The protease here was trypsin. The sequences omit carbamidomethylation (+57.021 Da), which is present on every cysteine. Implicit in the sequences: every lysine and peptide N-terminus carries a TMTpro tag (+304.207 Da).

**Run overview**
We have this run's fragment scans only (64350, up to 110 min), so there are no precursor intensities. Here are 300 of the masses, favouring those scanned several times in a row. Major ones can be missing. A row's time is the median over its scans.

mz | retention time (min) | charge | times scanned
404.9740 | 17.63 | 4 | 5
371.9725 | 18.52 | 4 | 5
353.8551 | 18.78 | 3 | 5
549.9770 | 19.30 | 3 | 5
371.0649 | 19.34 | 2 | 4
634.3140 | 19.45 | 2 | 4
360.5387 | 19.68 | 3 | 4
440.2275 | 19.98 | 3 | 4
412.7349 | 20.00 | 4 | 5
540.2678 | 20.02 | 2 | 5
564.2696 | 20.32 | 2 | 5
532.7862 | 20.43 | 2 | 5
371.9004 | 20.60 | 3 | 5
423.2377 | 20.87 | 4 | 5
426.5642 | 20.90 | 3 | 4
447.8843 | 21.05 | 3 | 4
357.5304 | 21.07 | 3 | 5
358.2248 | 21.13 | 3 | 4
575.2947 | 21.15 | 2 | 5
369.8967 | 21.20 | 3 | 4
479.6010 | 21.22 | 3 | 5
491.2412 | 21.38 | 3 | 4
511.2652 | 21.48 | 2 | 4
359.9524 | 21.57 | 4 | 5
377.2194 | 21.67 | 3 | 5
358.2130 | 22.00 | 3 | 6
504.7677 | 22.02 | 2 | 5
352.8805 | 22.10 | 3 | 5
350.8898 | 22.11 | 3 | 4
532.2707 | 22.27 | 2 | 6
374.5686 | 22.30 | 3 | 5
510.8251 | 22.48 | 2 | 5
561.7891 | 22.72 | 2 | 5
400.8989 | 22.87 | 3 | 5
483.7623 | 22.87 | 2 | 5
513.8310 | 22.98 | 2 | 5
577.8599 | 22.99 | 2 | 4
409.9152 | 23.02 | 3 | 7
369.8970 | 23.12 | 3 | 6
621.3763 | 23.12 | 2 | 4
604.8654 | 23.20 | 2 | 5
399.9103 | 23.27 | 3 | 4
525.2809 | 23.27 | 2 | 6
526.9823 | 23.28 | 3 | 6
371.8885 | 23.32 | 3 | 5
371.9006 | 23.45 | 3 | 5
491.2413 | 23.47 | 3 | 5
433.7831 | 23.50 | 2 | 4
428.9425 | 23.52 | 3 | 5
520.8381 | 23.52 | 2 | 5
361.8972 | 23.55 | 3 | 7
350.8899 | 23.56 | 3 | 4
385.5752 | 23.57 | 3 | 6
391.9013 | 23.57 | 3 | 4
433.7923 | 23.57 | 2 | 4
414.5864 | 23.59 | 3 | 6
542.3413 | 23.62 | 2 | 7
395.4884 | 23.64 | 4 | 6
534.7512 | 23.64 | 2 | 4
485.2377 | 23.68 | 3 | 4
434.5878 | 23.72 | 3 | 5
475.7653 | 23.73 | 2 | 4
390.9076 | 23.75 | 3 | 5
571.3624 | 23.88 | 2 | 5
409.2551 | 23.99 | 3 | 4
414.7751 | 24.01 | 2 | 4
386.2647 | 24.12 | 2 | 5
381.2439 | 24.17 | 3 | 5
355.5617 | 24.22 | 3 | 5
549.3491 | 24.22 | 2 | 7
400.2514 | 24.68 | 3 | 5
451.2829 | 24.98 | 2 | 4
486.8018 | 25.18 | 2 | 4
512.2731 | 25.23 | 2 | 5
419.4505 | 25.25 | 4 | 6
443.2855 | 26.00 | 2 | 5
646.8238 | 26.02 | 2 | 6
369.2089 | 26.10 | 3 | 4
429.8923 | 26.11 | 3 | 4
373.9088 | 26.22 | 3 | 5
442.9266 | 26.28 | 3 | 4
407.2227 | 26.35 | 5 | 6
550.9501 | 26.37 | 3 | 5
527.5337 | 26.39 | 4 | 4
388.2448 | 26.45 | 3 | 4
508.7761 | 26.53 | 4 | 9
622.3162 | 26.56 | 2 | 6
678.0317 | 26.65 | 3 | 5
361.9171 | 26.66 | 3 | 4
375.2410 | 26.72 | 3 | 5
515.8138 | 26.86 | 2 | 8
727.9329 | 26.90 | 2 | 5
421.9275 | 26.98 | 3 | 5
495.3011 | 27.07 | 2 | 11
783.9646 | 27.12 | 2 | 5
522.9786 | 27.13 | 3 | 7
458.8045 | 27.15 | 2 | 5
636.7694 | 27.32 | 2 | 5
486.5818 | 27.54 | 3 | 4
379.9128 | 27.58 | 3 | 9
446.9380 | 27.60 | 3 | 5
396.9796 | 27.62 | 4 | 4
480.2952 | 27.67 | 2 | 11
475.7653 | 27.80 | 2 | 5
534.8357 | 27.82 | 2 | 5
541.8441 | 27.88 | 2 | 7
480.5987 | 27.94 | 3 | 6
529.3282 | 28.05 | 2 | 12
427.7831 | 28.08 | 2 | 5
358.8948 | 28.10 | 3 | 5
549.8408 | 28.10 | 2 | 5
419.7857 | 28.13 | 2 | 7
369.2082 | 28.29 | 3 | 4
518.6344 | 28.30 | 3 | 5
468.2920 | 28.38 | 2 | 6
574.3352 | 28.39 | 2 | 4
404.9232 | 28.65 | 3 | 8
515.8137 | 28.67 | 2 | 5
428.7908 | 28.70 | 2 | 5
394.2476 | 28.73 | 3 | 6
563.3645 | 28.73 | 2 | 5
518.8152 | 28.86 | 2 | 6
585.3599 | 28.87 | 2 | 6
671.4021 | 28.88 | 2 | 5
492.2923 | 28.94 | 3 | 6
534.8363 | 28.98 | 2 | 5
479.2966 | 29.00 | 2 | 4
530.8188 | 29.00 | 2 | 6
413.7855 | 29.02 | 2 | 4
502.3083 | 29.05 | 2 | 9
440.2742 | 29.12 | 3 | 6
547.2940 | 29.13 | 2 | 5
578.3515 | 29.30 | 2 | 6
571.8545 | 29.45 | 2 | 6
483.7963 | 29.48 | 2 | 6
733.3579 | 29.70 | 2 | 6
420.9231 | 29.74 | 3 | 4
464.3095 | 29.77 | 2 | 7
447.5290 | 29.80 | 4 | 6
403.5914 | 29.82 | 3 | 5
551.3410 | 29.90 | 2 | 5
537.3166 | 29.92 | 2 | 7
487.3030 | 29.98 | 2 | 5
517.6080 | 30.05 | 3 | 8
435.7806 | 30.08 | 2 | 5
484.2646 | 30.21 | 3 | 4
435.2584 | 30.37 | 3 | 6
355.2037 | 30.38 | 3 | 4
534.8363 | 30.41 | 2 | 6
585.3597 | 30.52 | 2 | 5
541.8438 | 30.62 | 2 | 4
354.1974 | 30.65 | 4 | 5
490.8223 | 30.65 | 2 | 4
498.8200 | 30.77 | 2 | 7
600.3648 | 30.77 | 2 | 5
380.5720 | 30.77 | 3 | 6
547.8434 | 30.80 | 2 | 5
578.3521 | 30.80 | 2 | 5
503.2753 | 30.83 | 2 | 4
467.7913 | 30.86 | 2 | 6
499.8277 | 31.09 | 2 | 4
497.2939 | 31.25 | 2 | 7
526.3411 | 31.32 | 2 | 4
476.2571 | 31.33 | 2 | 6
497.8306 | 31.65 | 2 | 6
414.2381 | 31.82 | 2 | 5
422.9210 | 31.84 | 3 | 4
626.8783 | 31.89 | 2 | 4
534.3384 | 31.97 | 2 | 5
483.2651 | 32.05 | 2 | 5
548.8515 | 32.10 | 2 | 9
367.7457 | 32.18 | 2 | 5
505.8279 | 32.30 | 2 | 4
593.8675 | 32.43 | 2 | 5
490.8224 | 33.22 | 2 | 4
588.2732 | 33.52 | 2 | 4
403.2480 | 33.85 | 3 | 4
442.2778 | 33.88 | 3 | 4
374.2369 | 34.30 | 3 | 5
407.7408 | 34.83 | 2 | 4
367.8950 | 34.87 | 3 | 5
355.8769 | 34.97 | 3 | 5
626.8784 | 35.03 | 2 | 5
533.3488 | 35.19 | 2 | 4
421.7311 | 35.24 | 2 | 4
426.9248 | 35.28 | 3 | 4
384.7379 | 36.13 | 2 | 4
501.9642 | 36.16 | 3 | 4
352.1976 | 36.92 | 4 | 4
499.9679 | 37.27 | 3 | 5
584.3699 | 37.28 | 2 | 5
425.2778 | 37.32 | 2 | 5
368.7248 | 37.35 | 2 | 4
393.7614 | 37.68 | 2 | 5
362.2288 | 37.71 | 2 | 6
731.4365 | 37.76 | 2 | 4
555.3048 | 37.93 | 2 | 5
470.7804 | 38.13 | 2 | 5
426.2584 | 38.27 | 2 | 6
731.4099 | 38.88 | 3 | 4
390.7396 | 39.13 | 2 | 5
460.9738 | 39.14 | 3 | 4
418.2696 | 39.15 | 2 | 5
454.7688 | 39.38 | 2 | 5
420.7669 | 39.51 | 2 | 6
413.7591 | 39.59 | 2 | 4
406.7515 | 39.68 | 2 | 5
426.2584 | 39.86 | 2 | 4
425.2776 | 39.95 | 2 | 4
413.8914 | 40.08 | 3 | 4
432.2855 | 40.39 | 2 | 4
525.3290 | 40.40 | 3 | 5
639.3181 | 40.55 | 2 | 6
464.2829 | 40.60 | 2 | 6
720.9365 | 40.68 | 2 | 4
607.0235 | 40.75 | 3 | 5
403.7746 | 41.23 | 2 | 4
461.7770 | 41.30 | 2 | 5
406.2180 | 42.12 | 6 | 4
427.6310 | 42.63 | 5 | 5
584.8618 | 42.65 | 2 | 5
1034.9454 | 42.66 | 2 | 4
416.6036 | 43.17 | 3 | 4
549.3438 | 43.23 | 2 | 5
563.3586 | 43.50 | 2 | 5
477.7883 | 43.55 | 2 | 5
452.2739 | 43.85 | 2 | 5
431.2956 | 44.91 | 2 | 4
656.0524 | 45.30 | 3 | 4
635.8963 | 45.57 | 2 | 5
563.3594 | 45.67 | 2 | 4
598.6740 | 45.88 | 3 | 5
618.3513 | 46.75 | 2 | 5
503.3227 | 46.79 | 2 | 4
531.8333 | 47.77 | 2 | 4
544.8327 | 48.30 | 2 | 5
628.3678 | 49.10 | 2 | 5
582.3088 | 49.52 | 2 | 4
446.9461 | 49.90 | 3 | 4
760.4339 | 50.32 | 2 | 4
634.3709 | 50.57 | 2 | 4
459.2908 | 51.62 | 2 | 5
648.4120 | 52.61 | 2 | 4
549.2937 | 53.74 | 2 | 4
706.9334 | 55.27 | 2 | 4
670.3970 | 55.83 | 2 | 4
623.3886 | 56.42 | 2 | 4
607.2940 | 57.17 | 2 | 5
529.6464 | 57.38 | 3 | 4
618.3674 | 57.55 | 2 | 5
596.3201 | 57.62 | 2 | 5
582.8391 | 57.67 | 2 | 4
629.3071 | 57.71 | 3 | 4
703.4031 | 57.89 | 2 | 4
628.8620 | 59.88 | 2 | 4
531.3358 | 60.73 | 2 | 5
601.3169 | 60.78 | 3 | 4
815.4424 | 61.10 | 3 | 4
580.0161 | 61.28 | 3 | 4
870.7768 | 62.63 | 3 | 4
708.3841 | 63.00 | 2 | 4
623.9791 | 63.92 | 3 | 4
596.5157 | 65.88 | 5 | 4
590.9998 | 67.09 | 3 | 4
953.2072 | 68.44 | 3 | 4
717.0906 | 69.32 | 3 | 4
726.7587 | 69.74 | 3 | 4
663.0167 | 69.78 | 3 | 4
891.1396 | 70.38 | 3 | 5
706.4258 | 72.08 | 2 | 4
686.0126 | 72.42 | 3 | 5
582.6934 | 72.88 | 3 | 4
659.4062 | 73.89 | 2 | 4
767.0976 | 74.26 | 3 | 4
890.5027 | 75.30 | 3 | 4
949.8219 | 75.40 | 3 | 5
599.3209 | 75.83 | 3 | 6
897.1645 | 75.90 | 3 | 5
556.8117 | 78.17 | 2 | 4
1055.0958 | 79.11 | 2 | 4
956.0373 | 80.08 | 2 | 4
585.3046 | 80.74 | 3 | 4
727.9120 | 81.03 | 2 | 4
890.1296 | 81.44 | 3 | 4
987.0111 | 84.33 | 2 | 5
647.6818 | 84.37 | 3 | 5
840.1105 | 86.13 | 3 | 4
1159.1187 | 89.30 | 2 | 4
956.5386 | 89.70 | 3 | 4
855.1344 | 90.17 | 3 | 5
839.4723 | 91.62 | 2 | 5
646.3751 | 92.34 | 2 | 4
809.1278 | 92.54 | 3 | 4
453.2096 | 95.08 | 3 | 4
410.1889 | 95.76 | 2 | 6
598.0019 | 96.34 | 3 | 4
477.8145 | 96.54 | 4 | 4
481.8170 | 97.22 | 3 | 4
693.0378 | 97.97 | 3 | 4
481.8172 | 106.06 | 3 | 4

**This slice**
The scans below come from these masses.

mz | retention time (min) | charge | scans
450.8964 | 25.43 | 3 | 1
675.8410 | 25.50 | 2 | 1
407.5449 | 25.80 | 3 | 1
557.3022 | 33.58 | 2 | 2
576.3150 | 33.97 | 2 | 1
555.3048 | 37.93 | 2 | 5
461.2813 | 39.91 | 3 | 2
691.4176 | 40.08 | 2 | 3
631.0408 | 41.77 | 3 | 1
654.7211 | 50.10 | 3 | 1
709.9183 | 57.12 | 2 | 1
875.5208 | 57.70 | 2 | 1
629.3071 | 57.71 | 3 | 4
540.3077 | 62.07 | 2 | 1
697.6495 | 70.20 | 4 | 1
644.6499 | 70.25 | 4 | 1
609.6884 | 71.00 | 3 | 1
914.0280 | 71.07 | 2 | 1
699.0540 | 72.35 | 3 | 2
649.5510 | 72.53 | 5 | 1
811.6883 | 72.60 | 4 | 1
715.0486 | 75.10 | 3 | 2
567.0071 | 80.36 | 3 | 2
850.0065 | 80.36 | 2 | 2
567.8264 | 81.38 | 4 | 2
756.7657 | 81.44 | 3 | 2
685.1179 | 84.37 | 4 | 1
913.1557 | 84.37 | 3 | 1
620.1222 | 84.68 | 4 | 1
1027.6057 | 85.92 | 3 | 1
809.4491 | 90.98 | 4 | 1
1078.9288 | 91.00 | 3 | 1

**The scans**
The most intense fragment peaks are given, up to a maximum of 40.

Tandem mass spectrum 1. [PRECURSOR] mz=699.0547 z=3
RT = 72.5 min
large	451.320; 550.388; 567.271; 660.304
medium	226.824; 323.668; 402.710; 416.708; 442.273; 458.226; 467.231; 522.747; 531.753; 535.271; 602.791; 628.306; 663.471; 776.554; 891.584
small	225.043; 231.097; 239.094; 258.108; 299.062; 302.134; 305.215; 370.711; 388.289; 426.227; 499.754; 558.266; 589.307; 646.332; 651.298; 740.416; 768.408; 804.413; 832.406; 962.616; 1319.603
Interpreted peaks:
231.097	TE internal
258.108	AAD internal
302.134	TEA internal
305.215	intact tag
323.668	b3++
416.708	b4++
442.273	b1
451.320	y1
458.226	b5-H2O++
467.231	b5++
522.747	b6-H2O++
531.753	b6++
550.388	y2
558.266	b7-H2O++
567.271	b7++
589.307	b2
602.791	b8++
646.332	b3
651.298	b9-H2O++
660.304	b9++
663.471	y3
768.408	b4-CH4SO
776.554	y4
804.413	a4
832.406	b4
891.584	y5
962.616	y6
1319.603	b9
Best hit: HM[Oxidation]GWTEAADLIVK, 99%

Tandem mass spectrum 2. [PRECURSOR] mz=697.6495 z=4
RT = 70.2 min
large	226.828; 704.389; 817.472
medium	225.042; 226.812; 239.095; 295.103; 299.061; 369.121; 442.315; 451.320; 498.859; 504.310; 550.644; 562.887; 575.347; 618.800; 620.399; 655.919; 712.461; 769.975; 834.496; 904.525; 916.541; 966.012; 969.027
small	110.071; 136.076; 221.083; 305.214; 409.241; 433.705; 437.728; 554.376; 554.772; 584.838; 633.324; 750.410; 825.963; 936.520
Interpreted peaks:
305.214	intact tag
442.315	y2++
451.320	y1
498.859	y3++
504.310	b3
554.376	y4-NH3++
562.887	y4++
575.347	b4
620.399	y5++
655.919	y6++
704.389	b5
712.461	y7++
769.975	y8++
817.472	b6
834.496	y9++
904.525	y11-CH4SO++
916.541	b7
936.520	y11++
Best hit: AAGAELVGM[Oxidation]EDLADQIKK, 99%

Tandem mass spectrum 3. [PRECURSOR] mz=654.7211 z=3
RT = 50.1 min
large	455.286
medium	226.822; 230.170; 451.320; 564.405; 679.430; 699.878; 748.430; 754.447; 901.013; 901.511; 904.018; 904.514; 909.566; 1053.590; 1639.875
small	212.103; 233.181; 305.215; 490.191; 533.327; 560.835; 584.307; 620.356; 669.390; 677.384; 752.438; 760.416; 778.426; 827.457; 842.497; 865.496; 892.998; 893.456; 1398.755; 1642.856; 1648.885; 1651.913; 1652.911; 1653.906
Interpreted peaks:
212.103	PN internal
305.215	intact tag
451.320	y1
455.286	b3++
490.191	DPNY internal
560.835	b5++
564.405	y2
679.430	y3
699.878	b7++
842.497	y4
909.566	b3
1053.590	y6
1398.755	b7
Best hit: KGDPNYDIK, 99%

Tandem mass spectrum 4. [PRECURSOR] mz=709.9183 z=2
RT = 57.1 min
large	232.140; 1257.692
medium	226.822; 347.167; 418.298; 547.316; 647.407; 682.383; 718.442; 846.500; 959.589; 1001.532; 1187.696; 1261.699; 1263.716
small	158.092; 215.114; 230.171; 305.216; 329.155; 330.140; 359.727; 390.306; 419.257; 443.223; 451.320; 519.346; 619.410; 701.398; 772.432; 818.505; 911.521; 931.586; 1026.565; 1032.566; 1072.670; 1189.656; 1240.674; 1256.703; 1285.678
Interpreted peaks:
158.092	y1-NH3
215.114	y2-NH3
232.140	y2
305.216	intact tag
329.155	y3-H2O
330.140	y3-NH3
347.167	y3
390.306	a1
418.298	b1
443.223	y4-NH3
519.346	b2
619.410	a3
647.407	b3
701.398	y6
718.442	b4
772.432	y7
818.505	a5
846.500	b5
931.586	a6
959.589	b6
1001.532	y9
1072.670	b7
1187.696	b8
Best hit: LTQAQLIN[Deamidated]GR, 99%

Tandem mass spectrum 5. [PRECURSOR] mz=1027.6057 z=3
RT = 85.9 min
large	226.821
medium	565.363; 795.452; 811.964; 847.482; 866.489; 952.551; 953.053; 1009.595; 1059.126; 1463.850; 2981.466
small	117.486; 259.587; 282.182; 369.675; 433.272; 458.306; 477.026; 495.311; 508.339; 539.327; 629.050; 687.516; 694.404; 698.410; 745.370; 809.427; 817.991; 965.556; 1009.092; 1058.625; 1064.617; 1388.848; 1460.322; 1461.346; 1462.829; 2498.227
Interpreted peaks:
282.182	APL internal
433.272	b2
508.339	y2
565.363	y3
694.404	y4
795.452	y5
811.964	b10++
847.482	b11++
866.489	y6
952.551	b13++
953.053	b13++ iso1
965.556	y7
1009.092	b14++
1009.595	b14++ iso1
1058.625	b15++
1059.126	b15++ iso1
1064.617	y8
Best hit: GAVETAEKLDAPLIVVATQ[Deamidated]GGK, 99%

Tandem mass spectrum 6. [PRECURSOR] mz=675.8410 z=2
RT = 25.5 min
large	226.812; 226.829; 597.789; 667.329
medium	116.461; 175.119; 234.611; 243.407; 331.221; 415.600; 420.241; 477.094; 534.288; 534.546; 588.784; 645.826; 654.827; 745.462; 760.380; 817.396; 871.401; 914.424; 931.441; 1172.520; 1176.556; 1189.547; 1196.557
Interpreted peaks:
175.119	y1
331.221	y2
420.241	b1
534.288	b2
588.784	b7++
667.329	prec-NH3++
760.380	b4
817.396	y6
914.424	y7-NH3
931.441	y7
1176.556	b7
Best hit: DNPEMERR, 95%

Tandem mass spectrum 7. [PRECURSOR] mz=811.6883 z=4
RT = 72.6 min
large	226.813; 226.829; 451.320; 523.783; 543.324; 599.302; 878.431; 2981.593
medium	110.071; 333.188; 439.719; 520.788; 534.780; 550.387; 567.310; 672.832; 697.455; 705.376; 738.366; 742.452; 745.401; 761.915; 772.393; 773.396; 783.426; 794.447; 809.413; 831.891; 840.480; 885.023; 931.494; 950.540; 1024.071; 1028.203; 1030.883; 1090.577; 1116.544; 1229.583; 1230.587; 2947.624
Interpreted peaks:
110.071	imm H
451.320	y1
534.780	b7++
550.387	y2
599.302	b8++
672.832	b9++
742.452	y8++
885.023	y11++
931.494	b6
950.540	y12++
1024.071	y13++
Best hit: HGDIFGHEFMGEVVETGKDVK, 90%

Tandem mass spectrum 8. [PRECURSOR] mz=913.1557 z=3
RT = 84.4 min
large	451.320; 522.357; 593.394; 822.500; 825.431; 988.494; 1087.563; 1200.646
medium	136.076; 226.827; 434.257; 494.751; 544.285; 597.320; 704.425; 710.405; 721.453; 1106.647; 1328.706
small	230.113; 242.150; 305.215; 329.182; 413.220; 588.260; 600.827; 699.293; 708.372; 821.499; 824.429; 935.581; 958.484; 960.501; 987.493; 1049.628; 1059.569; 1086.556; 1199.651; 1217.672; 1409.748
Interpreted peaks:
136.076	imm Y
230.113	TQ internal
242.150	LQ internal
305.215	intact tag
329.182	LQS internal
434.257	b1
451.320	y1
522.357	y2
593.394	y3
597.320	b2
704.425	y4-NH3
710.405	b3
721.453	y4
822.500	y5
825.431	b4
935.581	y6
960.501	a5
988.494	b5
1049.628	y7
1059.569	a6
1087.563	b6
1106.647	y8
1200.646	b7
1217.672	y9-H2O
1328.706	b8
1409.748	y11
Best hit: EYIDYVLQSSEGNITQAAK, 99%

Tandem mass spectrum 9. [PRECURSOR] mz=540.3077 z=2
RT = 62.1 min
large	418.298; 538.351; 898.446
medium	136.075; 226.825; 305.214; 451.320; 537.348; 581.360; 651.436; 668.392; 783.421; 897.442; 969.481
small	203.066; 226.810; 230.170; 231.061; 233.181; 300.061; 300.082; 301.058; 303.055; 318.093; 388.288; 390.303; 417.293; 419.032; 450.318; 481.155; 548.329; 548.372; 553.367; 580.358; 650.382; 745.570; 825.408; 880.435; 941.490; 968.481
Interpreted peaks: none
Best hit: not identified

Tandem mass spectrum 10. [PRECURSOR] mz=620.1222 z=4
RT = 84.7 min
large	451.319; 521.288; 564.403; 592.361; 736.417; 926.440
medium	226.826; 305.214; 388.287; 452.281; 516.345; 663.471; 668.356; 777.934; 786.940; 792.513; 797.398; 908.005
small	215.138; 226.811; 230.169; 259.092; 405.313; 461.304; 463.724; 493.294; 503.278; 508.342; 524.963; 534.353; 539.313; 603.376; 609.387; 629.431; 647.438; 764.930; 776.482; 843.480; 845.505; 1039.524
Interpreted peaks:
215.138	TL internal
259.092	EE internal
305.214	intact tag
451.319	y1
452.281	b1
516.345	KT-H2O internal
534.353	KT internal
539.313	b2
564.403	y2
629.431	LKT-H2O internal
647.438	LKT internal
663.471	y3
668.356	b3
736.417	b7++
776.482	ELKT internal
777.934	b8-H2O++
786.940	b8++
792.513	y4
797.398	b4
843.480	b9++
908.005	b10++
926.440	b5
1039.524	b6
Best hit: FSEEELKTLEVLK, 99%

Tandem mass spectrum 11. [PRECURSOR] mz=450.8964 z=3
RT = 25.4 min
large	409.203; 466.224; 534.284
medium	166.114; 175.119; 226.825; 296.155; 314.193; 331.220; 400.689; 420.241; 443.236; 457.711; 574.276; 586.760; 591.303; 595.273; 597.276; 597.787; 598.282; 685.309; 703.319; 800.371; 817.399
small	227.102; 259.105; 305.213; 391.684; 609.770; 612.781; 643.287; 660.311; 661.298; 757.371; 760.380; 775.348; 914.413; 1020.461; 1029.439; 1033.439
Same neutral mass as scan 6, in a different charge state and at about the same time. Recurring here: that scan's b1, b2, b4, y1, y2 and y6.
Interpreted peaks:
166.114	y2++
175.119	y1
227.102	PE internal
296.155	y4++
305.213	intact tag
314.193	y2-NH3
331.220	y2
400.689	y6-NH3++
409.203	y6++
420.241	b1
443.236	y3-NH3
457.711	y7-NH3++
466.224	y7++
534.284	b2
574.276	y4-NH3
591.303	y4
643.287	PEMER internal
703.319	y5-NH3
760.380	b4
800.371	y6-NH3
817.399	y6
914.413	y7-NH3
1020.461	b6
Best hit: DNPEMERR, 99%

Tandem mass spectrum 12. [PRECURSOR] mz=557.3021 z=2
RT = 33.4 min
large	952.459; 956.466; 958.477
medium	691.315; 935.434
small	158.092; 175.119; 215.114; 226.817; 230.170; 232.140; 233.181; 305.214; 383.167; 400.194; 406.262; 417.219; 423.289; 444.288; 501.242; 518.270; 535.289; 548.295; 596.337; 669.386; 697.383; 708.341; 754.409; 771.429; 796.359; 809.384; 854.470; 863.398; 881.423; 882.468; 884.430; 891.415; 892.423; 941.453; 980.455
Interpreted peaks:
158.092	y1-NH3
175.119	y1
215.114	y2-NH3
232.140	y2
305.214	intact tag
400.194	y4-NH3
406.262	b1
417.219	y4
501.242	y5-NH3
518.270	y5
548.295	prec-H2O++
596.337	b2
669.386	a3
691.315	y6-NH3
697.383	b3
708.341	y6
754.409	b4
854.470	a5
882.468	b5
Best hit: TW[Trp->Kynurenin]TGQGR, 90%

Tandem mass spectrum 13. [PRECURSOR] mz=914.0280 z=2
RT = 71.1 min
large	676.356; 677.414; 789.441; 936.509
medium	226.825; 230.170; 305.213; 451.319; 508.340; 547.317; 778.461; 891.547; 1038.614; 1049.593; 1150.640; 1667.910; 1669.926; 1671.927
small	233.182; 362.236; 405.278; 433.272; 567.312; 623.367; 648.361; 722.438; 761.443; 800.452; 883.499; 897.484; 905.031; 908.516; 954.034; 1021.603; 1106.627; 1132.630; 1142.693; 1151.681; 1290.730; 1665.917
Interpreted peaks:
305.213	intact tag
362.236	b1
405.278	a2
433.272	b2
451.319	y1
547.317	b3
648.361	a4
676.356	b4
677.414	y3
761.443	a5
778.461	y4
789.441	b5
891.547	y5
908.516	a6
936.509	b6
1021.603	a7
1038.614	y6
1049.593	b7
1132.630	b8-H2O
1150.640	b8
Best hit: GANEIFLTPEK, 99%

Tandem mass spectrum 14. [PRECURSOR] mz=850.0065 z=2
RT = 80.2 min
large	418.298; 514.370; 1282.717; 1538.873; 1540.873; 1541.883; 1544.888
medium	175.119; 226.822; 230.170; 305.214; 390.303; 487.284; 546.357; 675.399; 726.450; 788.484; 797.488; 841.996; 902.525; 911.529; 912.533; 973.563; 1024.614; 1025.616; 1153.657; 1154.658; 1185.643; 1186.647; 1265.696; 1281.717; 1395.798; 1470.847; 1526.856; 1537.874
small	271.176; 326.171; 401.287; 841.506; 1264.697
Interpreted peaks:
175.119	y1
271.176	y2-NH3
305.214	intact tag
326.171	PDI internal
390.303	a1
401.287	y3
418.298	b1
514.370	y4
546.357	b2
675.399	b3
726.450	y6
788.484	b4
797.488	y7
902.525	b5
911.529	y8
912.533	y8 iso1
973.563	b6
1024.614	y9
1153.657	y10
1185.643	b8
1264.697	y11-NH3
1265.696	y11-NH3 iso1
1281.717	y11
Best hit: LQELNAPDIIIR, 99%

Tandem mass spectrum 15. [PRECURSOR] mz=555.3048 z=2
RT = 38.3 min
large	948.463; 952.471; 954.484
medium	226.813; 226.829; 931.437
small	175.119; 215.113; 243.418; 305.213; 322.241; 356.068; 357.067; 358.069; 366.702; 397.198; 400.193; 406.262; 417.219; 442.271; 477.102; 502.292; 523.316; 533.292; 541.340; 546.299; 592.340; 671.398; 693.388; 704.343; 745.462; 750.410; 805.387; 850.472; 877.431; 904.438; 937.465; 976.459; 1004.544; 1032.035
Against scan 12, the neutral mass is about 3.99 Da lighter. Recurring here: scan 12's b1, y1 and y4. Moved by the same mass: scan 12's b2 to 592.340, b3 to 693.388, b4 to 750.410, y6 to 704.343.
Interpreted peaks:
175.119	y1
215.113	y2-NH3
305.213	intact tag
400.193	y4-NH3
406.262	b1
417.219	y4
546.299	prec-H2O++
592.340	b2
693.388	b3
704.343	y6
750.410	b4
Best hit: TWTGQGR, 98%

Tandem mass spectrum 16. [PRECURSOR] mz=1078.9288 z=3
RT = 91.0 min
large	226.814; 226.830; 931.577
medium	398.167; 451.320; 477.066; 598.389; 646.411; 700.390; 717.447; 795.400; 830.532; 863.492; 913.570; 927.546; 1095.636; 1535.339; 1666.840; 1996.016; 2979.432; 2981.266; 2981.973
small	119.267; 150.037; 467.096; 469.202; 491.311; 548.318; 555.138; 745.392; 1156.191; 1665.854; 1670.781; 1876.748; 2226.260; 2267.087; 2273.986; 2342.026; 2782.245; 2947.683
Interpreted peaks:
398.167	PGEN internal
451.320	y1
469.202	PGENA internal
548.318	y7++
598.389	y2
646.411	b3
717.447	b4
830.532	b5
913.570	b6-H2O
927.546	y5
931.577	b6
1095.636	y7
Best hit: DLLAITPGENAVNIADVEPASELFK, 90%

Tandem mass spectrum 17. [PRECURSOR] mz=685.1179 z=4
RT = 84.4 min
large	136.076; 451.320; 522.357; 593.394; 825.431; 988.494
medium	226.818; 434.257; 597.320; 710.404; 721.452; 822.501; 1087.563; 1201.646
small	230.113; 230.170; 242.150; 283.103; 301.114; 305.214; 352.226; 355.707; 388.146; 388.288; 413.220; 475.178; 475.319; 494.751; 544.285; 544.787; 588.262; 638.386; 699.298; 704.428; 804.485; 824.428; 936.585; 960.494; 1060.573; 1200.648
Interpreted peaks:
136.076	imm Y
230.113	QT internal
242.150	LQ internal
305.214	intact tag
434.257	b1
451.320	y1
522.357	y2
593.394	y3
597.320	b2
704.428	y4-NH3
710.404	b3
721.452	y4
804.485	y5-H2O
822.501	y5
825.431	b4
960.494	a5
988.494	b5
1087.563	b6
1200.648	b7
1201.646	b7 iso1
Best hit: EYIDYVLQTSDGNITQAAK, 75%; else EYIDYVLQSSEGNITQAAK, 15%

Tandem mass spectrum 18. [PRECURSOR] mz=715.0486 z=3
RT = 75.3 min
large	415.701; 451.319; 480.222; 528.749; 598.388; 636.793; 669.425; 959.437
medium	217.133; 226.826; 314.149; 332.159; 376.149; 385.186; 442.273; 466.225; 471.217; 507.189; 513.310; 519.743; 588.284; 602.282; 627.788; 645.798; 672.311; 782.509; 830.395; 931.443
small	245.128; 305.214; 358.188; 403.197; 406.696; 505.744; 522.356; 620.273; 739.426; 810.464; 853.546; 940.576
Interpreted peaks:
217.133	PF-CO internal
245.128	PF internal
305.214	intact tag
314.149	PFS-H2O internal
332.159	PFS internal
358.188	b4++
403.197	PFSA internal
406.696	b5-H2O++
415.701	b5++
442.273	b1
451.319	y1
471.217	b6-H2O++
480.222	b6++
513.310	b2
519.743	b7-H2O++
528.749	b7++
598.388	y2
602.282	b8++
636.793	b9-H2O++
645.798	b9++
669.425	y3
672.311	b10-H2O++
782.509	y4
830.395	b5
853.546	y5
931.443	a6
940.576	y6
959.437	b6
Best hit: HASDDEPFSALAFK, 99%

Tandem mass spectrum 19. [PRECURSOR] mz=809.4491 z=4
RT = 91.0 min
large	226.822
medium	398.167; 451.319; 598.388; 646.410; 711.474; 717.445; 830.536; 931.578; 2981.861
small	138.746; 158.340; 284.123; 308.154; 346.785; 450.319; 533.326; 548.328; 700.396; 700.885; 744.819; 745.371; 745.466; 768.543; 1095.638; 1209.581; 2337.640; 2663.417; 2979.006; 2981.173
The same neutral mass as scan 16, at another charge and at about the same time. The peaks in common include that scan's b3, b4, b5, b6, y1, y2, y7 and y7++.
Interpreted peaks:
284.123	PGE internal
398.167	PGEN internal
451.319	y1
533.326	b2
548.328	y7++
598.388	y2
646.410	b3
711.474	y3
717.445	b4
830.536	b5
931.578	b6
1095.638	y7
Best hit: DLLAITPGENAVNIADVEPASELFK, 90%

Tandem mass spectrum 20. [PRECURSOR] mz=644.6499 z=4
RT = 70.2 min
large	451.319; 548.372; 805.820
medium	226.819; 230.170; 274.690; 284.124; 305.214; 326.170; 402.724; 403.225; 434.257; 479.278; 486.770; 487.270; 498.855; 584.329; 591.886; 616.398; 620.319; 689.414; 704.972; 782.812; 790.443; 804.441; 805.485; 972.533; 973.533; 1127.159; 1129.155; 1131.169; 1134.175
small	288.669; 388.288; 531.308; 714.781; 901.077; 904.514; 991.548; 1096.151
Interpreted peaks:
305.214	intact tag
434.257	b1
451.319	y1
498.855	y3++
584.329	b5++
591.886	y5++
620.319	b3
704.972	y7++
714.781	y11+++
790.443	b9++
Best hit: EADKDIIADLKK, 99%

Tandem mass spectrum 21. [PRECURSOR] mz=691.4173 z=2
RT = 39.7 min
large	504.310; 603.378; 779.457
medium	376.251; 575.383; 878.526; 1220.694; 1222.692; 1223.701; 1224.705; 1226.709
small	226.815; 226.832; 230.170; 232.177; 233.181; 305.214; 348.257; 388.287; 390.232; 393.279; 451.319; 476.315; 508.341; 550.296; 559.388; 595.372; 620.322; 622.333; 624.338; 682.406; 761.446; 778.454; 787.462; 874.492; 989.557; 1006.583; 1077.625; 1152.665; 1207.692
Interpreted peaks:
305.214	intact tag
348.257	a1
376.251	b1
390.232	y5++
451.319	y1
476.315	a2
504.310	b2
508.341	y2
575.383	a3
595.372	y3
603.378	b3
682.406	y4
761.446	y5-H2O
779.457	y5
787.462	b5
874.492	b6
878.526	y6
989.557	y7-NH3
1006.583	y7
Best hit: AQVPSSGK, 99%

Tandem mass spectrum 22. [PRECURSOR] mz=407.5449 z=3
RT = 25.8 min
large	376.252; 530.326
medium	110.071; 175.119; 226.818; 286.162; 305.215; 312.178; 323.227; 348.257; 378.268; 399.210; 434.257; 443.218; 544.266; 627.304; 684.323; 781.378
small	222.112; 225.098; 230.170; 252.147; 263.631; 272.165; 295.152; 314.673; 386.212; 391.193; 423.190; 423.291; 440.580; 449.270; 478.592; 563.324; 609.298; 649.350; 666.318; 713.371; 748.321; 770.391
Interpreted peaks:
110.071	imm H
175.119	y1
222.112	y3++
263.631	y4-H2O++
295.152	y2-NH3
305.215	intact tag
312.178	y2
348.257	a1
376.252	b1
386.212	prec-CH4SO+++
391.193	y7-CH4SO++
423.190	y7++
443.218	y3
530.326	b3
544.266	y4
627.304	y5-CH4SO
684.323	y6-CH4SO
748.321	y6
781.378	y7-CH4SO
Best hit: APGM[Oxidation]TMHR, 99%

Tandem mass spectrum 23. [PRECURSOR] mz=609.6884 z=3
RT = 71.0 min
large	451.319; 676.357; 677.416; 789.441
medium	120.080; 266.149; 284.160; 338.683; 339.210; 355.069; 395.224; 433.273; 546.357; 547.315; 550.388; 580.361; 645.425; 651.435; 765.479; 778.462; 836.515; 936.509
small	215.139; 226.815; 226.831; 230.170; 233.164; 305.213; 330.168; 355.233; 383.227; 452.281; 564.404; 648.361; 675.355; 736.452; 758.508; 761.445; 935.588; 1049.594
The same neutral mass as scan 13, in a different charge state and at about the same time. The peaks in common include scan 13's b3, b4, b5, b6, b7, y1, y3 and y4.
Interpreted peaks:
120.080	imm F
215.139	LT internal
305.213	intact tag
339.210	y3++
433.273	b2
451.319	y1
547.315	b3
580.361	y2
648.361	a4
676.357	b4
677.416	y3
761.445	a5
778.462	y4
789.441	b5
936.509	b6
1049.594	b7
Best hit: GANEIFLTPEK, 99%

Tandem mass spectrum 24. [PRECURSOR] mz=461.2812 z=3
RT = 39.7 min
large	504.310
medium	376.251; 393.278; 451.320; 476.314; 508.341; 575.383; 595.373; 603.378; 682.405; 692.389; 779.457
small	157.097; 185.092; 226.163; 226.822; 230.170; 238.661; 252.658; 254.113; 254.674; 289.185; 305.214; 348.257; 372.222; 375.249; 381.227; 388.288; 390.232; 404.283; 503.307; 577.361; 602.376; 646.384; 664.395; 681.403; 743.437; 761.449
The same neutral mass as scan 21, at another charge and at about the same time. The peaks in common include that scan's b2, b3, y1, y2, y3, y4, y5 and y5++.
Interpreted peaks:
157.097	PS-CO internal
185.092	PS internal
226.163	y1++
254.674	y2++
289.185	y3-H2O++
305.214	intact tag
348.257	a1
376.251	b1
381.227	y5-H2O++
390.232	y5++
451.320	y1
476.314	a2
504.310	b2
508.341	y2
575.383	a3
577.361	y3-H2O
595.373	y3
603.378	b3
664.395	y4-H2O
682.405	y4
761.449	y5-H2O
779.457	y5
Best hit: AQVPSSGK, 99%

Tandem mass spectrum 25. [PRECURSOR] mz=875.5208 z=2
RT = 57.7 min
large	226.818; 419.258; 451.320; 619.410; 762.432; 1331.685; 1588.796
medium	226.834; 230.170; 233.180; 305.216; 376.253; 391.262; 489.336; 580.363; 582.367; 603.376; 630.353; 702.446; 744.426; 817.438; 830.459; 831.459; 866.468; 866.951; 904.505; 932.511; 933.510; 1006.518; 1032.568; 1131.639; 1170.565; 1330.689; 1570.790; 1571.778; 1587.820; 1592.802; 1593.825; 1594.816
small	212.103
Interpreted peaks:
305.216	intact tag
376.253	b1
451.320	y1
489.336	b2
603.376	b3
619.410	y3
702.446	b4
904.505	b6
1032.568	b7
1131.639	b8
Best hit: AINVSDQVPAK, 99%

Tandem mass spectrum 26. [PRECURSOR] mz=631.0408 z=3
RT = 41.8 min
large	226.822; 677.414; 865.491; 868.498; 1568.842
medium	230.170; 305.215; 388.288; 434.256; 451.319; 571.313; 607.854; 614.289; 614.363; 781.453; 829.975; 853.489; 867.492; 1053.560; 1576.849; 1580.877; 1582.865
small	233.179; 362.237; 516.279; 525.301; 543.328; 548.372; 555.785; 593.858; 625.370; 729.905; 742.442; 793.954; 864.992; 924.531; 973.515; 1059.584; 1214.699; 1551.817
Interpreted peaks:
305.215	intact tag
362.237	b1
451.319	y1
525.301	b2
543.328	b4++
607.854	b5++
625.370	prec-NH3+++
677.414	y3
1214.699	b5
Best hit: GYQKEPEK, 99%

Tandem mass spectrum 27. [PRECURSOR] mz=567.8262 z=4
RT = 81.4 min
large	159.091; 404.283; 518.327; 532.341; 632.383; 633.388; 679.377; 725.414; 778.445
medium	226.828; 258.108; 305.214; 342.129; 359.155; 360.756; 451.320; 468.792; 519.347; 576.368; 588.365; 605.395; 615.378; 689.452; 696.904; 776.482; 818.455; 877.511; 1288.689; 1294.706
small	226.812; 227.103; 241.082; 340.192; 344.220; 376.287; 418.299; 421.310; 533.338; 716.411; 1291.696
Interpreted peaks:
159.091	imm W
305.214	intact tag
360.756	y3++
376.287	a1
404.283	b1
451.320	y1
468.792	y5++
518.327	y6++
532.341	b2
605.395	a3
615.378	b3-H2O
632.383	y8++
633.388	b3
696.904	y9++
716.411	y10-H2O++
725.414	y10++
818.455	y11++
Best hit: VQTWGEEVVSEIRK, 99%

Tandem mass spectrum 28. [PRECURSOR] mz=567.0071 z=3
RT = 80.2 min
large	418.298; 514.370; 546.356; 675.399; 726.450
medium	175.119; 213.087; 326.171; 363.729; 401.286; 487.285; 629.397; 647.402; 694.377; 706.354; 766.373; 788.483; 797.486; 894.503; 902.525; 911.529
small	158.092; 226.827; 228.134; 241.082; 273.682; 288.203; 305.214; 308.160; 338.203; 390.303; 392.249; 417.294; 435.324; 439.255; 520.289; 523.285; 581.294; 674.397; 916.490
The same neutral mass as scan 14, in a different charge state and at about the same time. Recurring here: scan 14's b4, b5, y1, y3, y4, y6, y7 and y8.
Interpreted peaks:
158.092	y1-NH3
175.119	y1
213.087	PD internal
228.134	LN internal
288.203	y2
305.214	intact tag
326.171	PDI internal
363.729	y6++
390.303	a1
401.286	y3
418.298	b1
439.255	PDII internal
514.370	y4
546.356	b2
629.397	y5
647.402	a3
675.399	b3
726.450	y6
788.483	b4
797.486	y7
894.503	y8-NH3
902.525	b5
911.529	y8
Best hit: LQELNAPDIIIR, 99%

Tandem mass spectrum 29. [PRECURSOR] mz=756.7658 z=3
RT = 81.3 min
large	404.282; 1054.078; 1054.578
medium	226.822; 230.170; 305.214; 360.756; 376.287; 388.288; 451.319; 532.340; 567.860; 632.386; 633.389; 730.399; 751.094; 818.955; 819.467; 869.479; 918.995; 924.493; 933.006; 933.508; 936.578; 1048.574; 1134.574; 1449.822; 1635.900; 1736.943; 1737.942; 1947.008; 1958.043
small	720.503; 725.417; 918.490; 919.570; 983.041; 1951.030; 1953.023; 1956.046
The same neutral mass as scan 27, in a different charge state and at about the same time. Recurring here: that scan's b1, b2, b3, y1, y3++, y8++ and y10++.
Interpreted peaks:
305.214	intact tag
360.756	y3++
376.287	a1
404.282	b1
451.319	y1
532.340	b2
567.860	y7++
632.386	y8++
633.389	b3
720.503	y3
725.417	y10++
751.094	prec-NH3+++
819.467	b4
924.493	y13-NH3++
933.006	y13++
933.508	y13++ iso1
936.578	y5
1134.574	b7
1449.822	y10
1635.900	y11
1736.943	y12
1737.942	y12 iso1
Best hit: VQTWGEEVVSEIRK, 99%

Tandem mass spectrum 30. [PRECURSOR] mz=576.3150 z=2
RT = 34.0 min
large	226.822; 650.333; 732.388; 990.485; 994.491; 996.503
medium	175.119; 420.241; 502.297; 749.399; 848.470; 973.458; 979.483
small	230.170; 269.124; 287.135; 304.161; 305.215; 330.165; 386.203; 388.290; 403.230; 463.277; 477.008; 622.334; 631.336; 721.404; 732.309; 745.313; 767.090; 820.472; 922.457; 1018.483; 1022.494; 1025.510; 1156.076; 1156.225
Interpreted peaks:
175.119	y1
287.135	y2-NH3
304.161	y2
305.215	intact tag
330.165	TEV internal
386.203	y3-NH3
403.230	y3
420.241	b1
502.297	y4
622.334	a3
631.336	y5
650.333	b3
721.404	a4
732.388	y6
749.399	b4
820.472	a5
848.470	b5
Best hit: DTEVVER, 99%

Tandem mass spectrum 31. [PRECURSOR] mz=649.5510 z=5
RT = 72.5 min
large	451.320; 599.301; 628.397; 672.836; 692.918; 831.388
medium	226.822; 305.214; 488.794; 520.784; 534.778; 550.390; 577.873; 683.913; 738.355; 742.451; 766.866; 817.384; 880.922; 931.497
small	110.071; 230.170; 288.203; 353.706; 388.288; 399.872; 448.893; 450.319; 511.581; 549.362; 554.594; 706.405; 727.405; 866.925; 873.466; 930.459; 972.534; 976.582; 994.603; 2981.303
Same neutral mass as scan 7, in a different charge state and at about the same time. Recurring here: scan 7's b6, b7++, b8++, b9++, y1, y2 and y8++.
Interpreted peaks:
110.071	imm H
305.214	intact tag
399.872	b8+++
448.893	b9+++
451.320	y1
511.581	b11+++
534.778	b7++
549.362	y4++
550.390	y2
554.594	b12+++
577.873	y5++
599.301	b8++
628.397	y6++
672.836	b9++
683.913	y7-H2O++
692.918	y7++
706.405	TGKD internal
727.405	b4
738.355	b10++
742.451	y8++
766.866	b11++
831.388	b12++
880.922	b13++
930.459	b14++
931.497	b6
Best hit: HGDIFGHEFMGEVVETGKDVK, 99%

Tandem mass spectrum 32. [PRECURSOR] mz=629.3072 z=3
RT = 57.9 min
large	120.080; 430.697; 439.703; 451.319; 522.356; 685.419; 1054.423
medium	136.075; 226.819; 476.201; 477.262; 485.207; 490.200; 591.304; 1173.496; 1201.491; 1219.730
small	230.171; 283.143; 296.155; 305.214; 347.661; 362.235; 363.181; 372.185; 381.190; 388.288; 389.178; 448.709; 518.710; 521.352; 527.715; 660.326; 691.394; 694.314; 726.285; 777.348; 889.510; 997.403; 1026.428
Interpreted peaks: none
Best hit: not identified

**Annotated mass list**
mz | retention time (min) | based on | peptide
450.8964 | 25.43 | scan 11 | DNPEMERR
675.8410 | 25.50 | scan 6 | DNPEMERR
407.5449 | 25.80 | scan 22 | APGM[Oxidation]TMHR
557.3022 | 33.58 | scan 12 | TW[Trp->Kynurenin]TGQGR
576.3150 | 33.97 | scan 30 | DTEVVER
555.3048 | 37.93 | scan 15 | TWTGQGR
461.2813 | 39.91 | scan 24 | AQVPSSGK
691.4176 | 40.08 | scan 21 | AQVPSSGK
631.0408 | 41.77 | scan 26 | GYQKEPEK
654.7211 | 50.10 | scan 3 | KGDPNYDIK
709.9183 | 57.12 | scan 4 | LTQAQLIN[Deamidated]GR
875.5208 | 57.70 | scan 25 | AINVSDQVPAK
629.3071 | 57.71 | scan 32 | unknown
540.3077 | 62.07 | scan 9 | unknown
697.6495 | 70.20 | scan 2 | AAGAELVGM[Oxidation]EDLADQIKK
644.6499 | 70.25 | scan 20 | EADKDIIADLKK
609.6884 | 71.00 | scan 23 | GANEIFLTPEK
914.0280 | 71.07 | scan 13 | GANEIFLTPEK
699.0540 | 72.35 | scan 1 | HM[Oxidation]GWTEAADLIVK
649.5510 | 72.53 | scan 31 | HGDIFGHEFMGEVVETGKDVK
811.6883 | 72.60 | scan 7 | HGDIFGHEFMGEVVETGKDVK
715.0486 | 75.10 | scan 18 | HASDDEPFSALAFK
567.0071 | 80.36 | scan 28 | LQELNAPDIIIR
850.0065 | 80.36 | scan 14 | LQELNAPDIIIR
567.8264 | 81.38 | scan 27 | VQTWGEEVVSEIRK
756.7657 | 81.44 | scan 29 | VQTWGEEVVSEIRK
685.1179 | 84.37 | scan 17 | EYIDYVLQTSDGNITQAAK (uncertain)
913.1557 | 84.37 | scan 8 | EYIDYVLQSSEGNITQAAK
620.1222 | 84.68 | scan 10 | FSEEELKTLEVLK
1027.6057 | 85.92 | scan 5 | GAVETAEKLDAPLIVVATQ[Deamidated]GGK
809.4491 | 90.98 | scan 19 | DLLAITPGENAVNIADVEPASELFK
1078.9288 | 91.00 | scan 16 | DLLAITPGENAVNIADVEPASELFK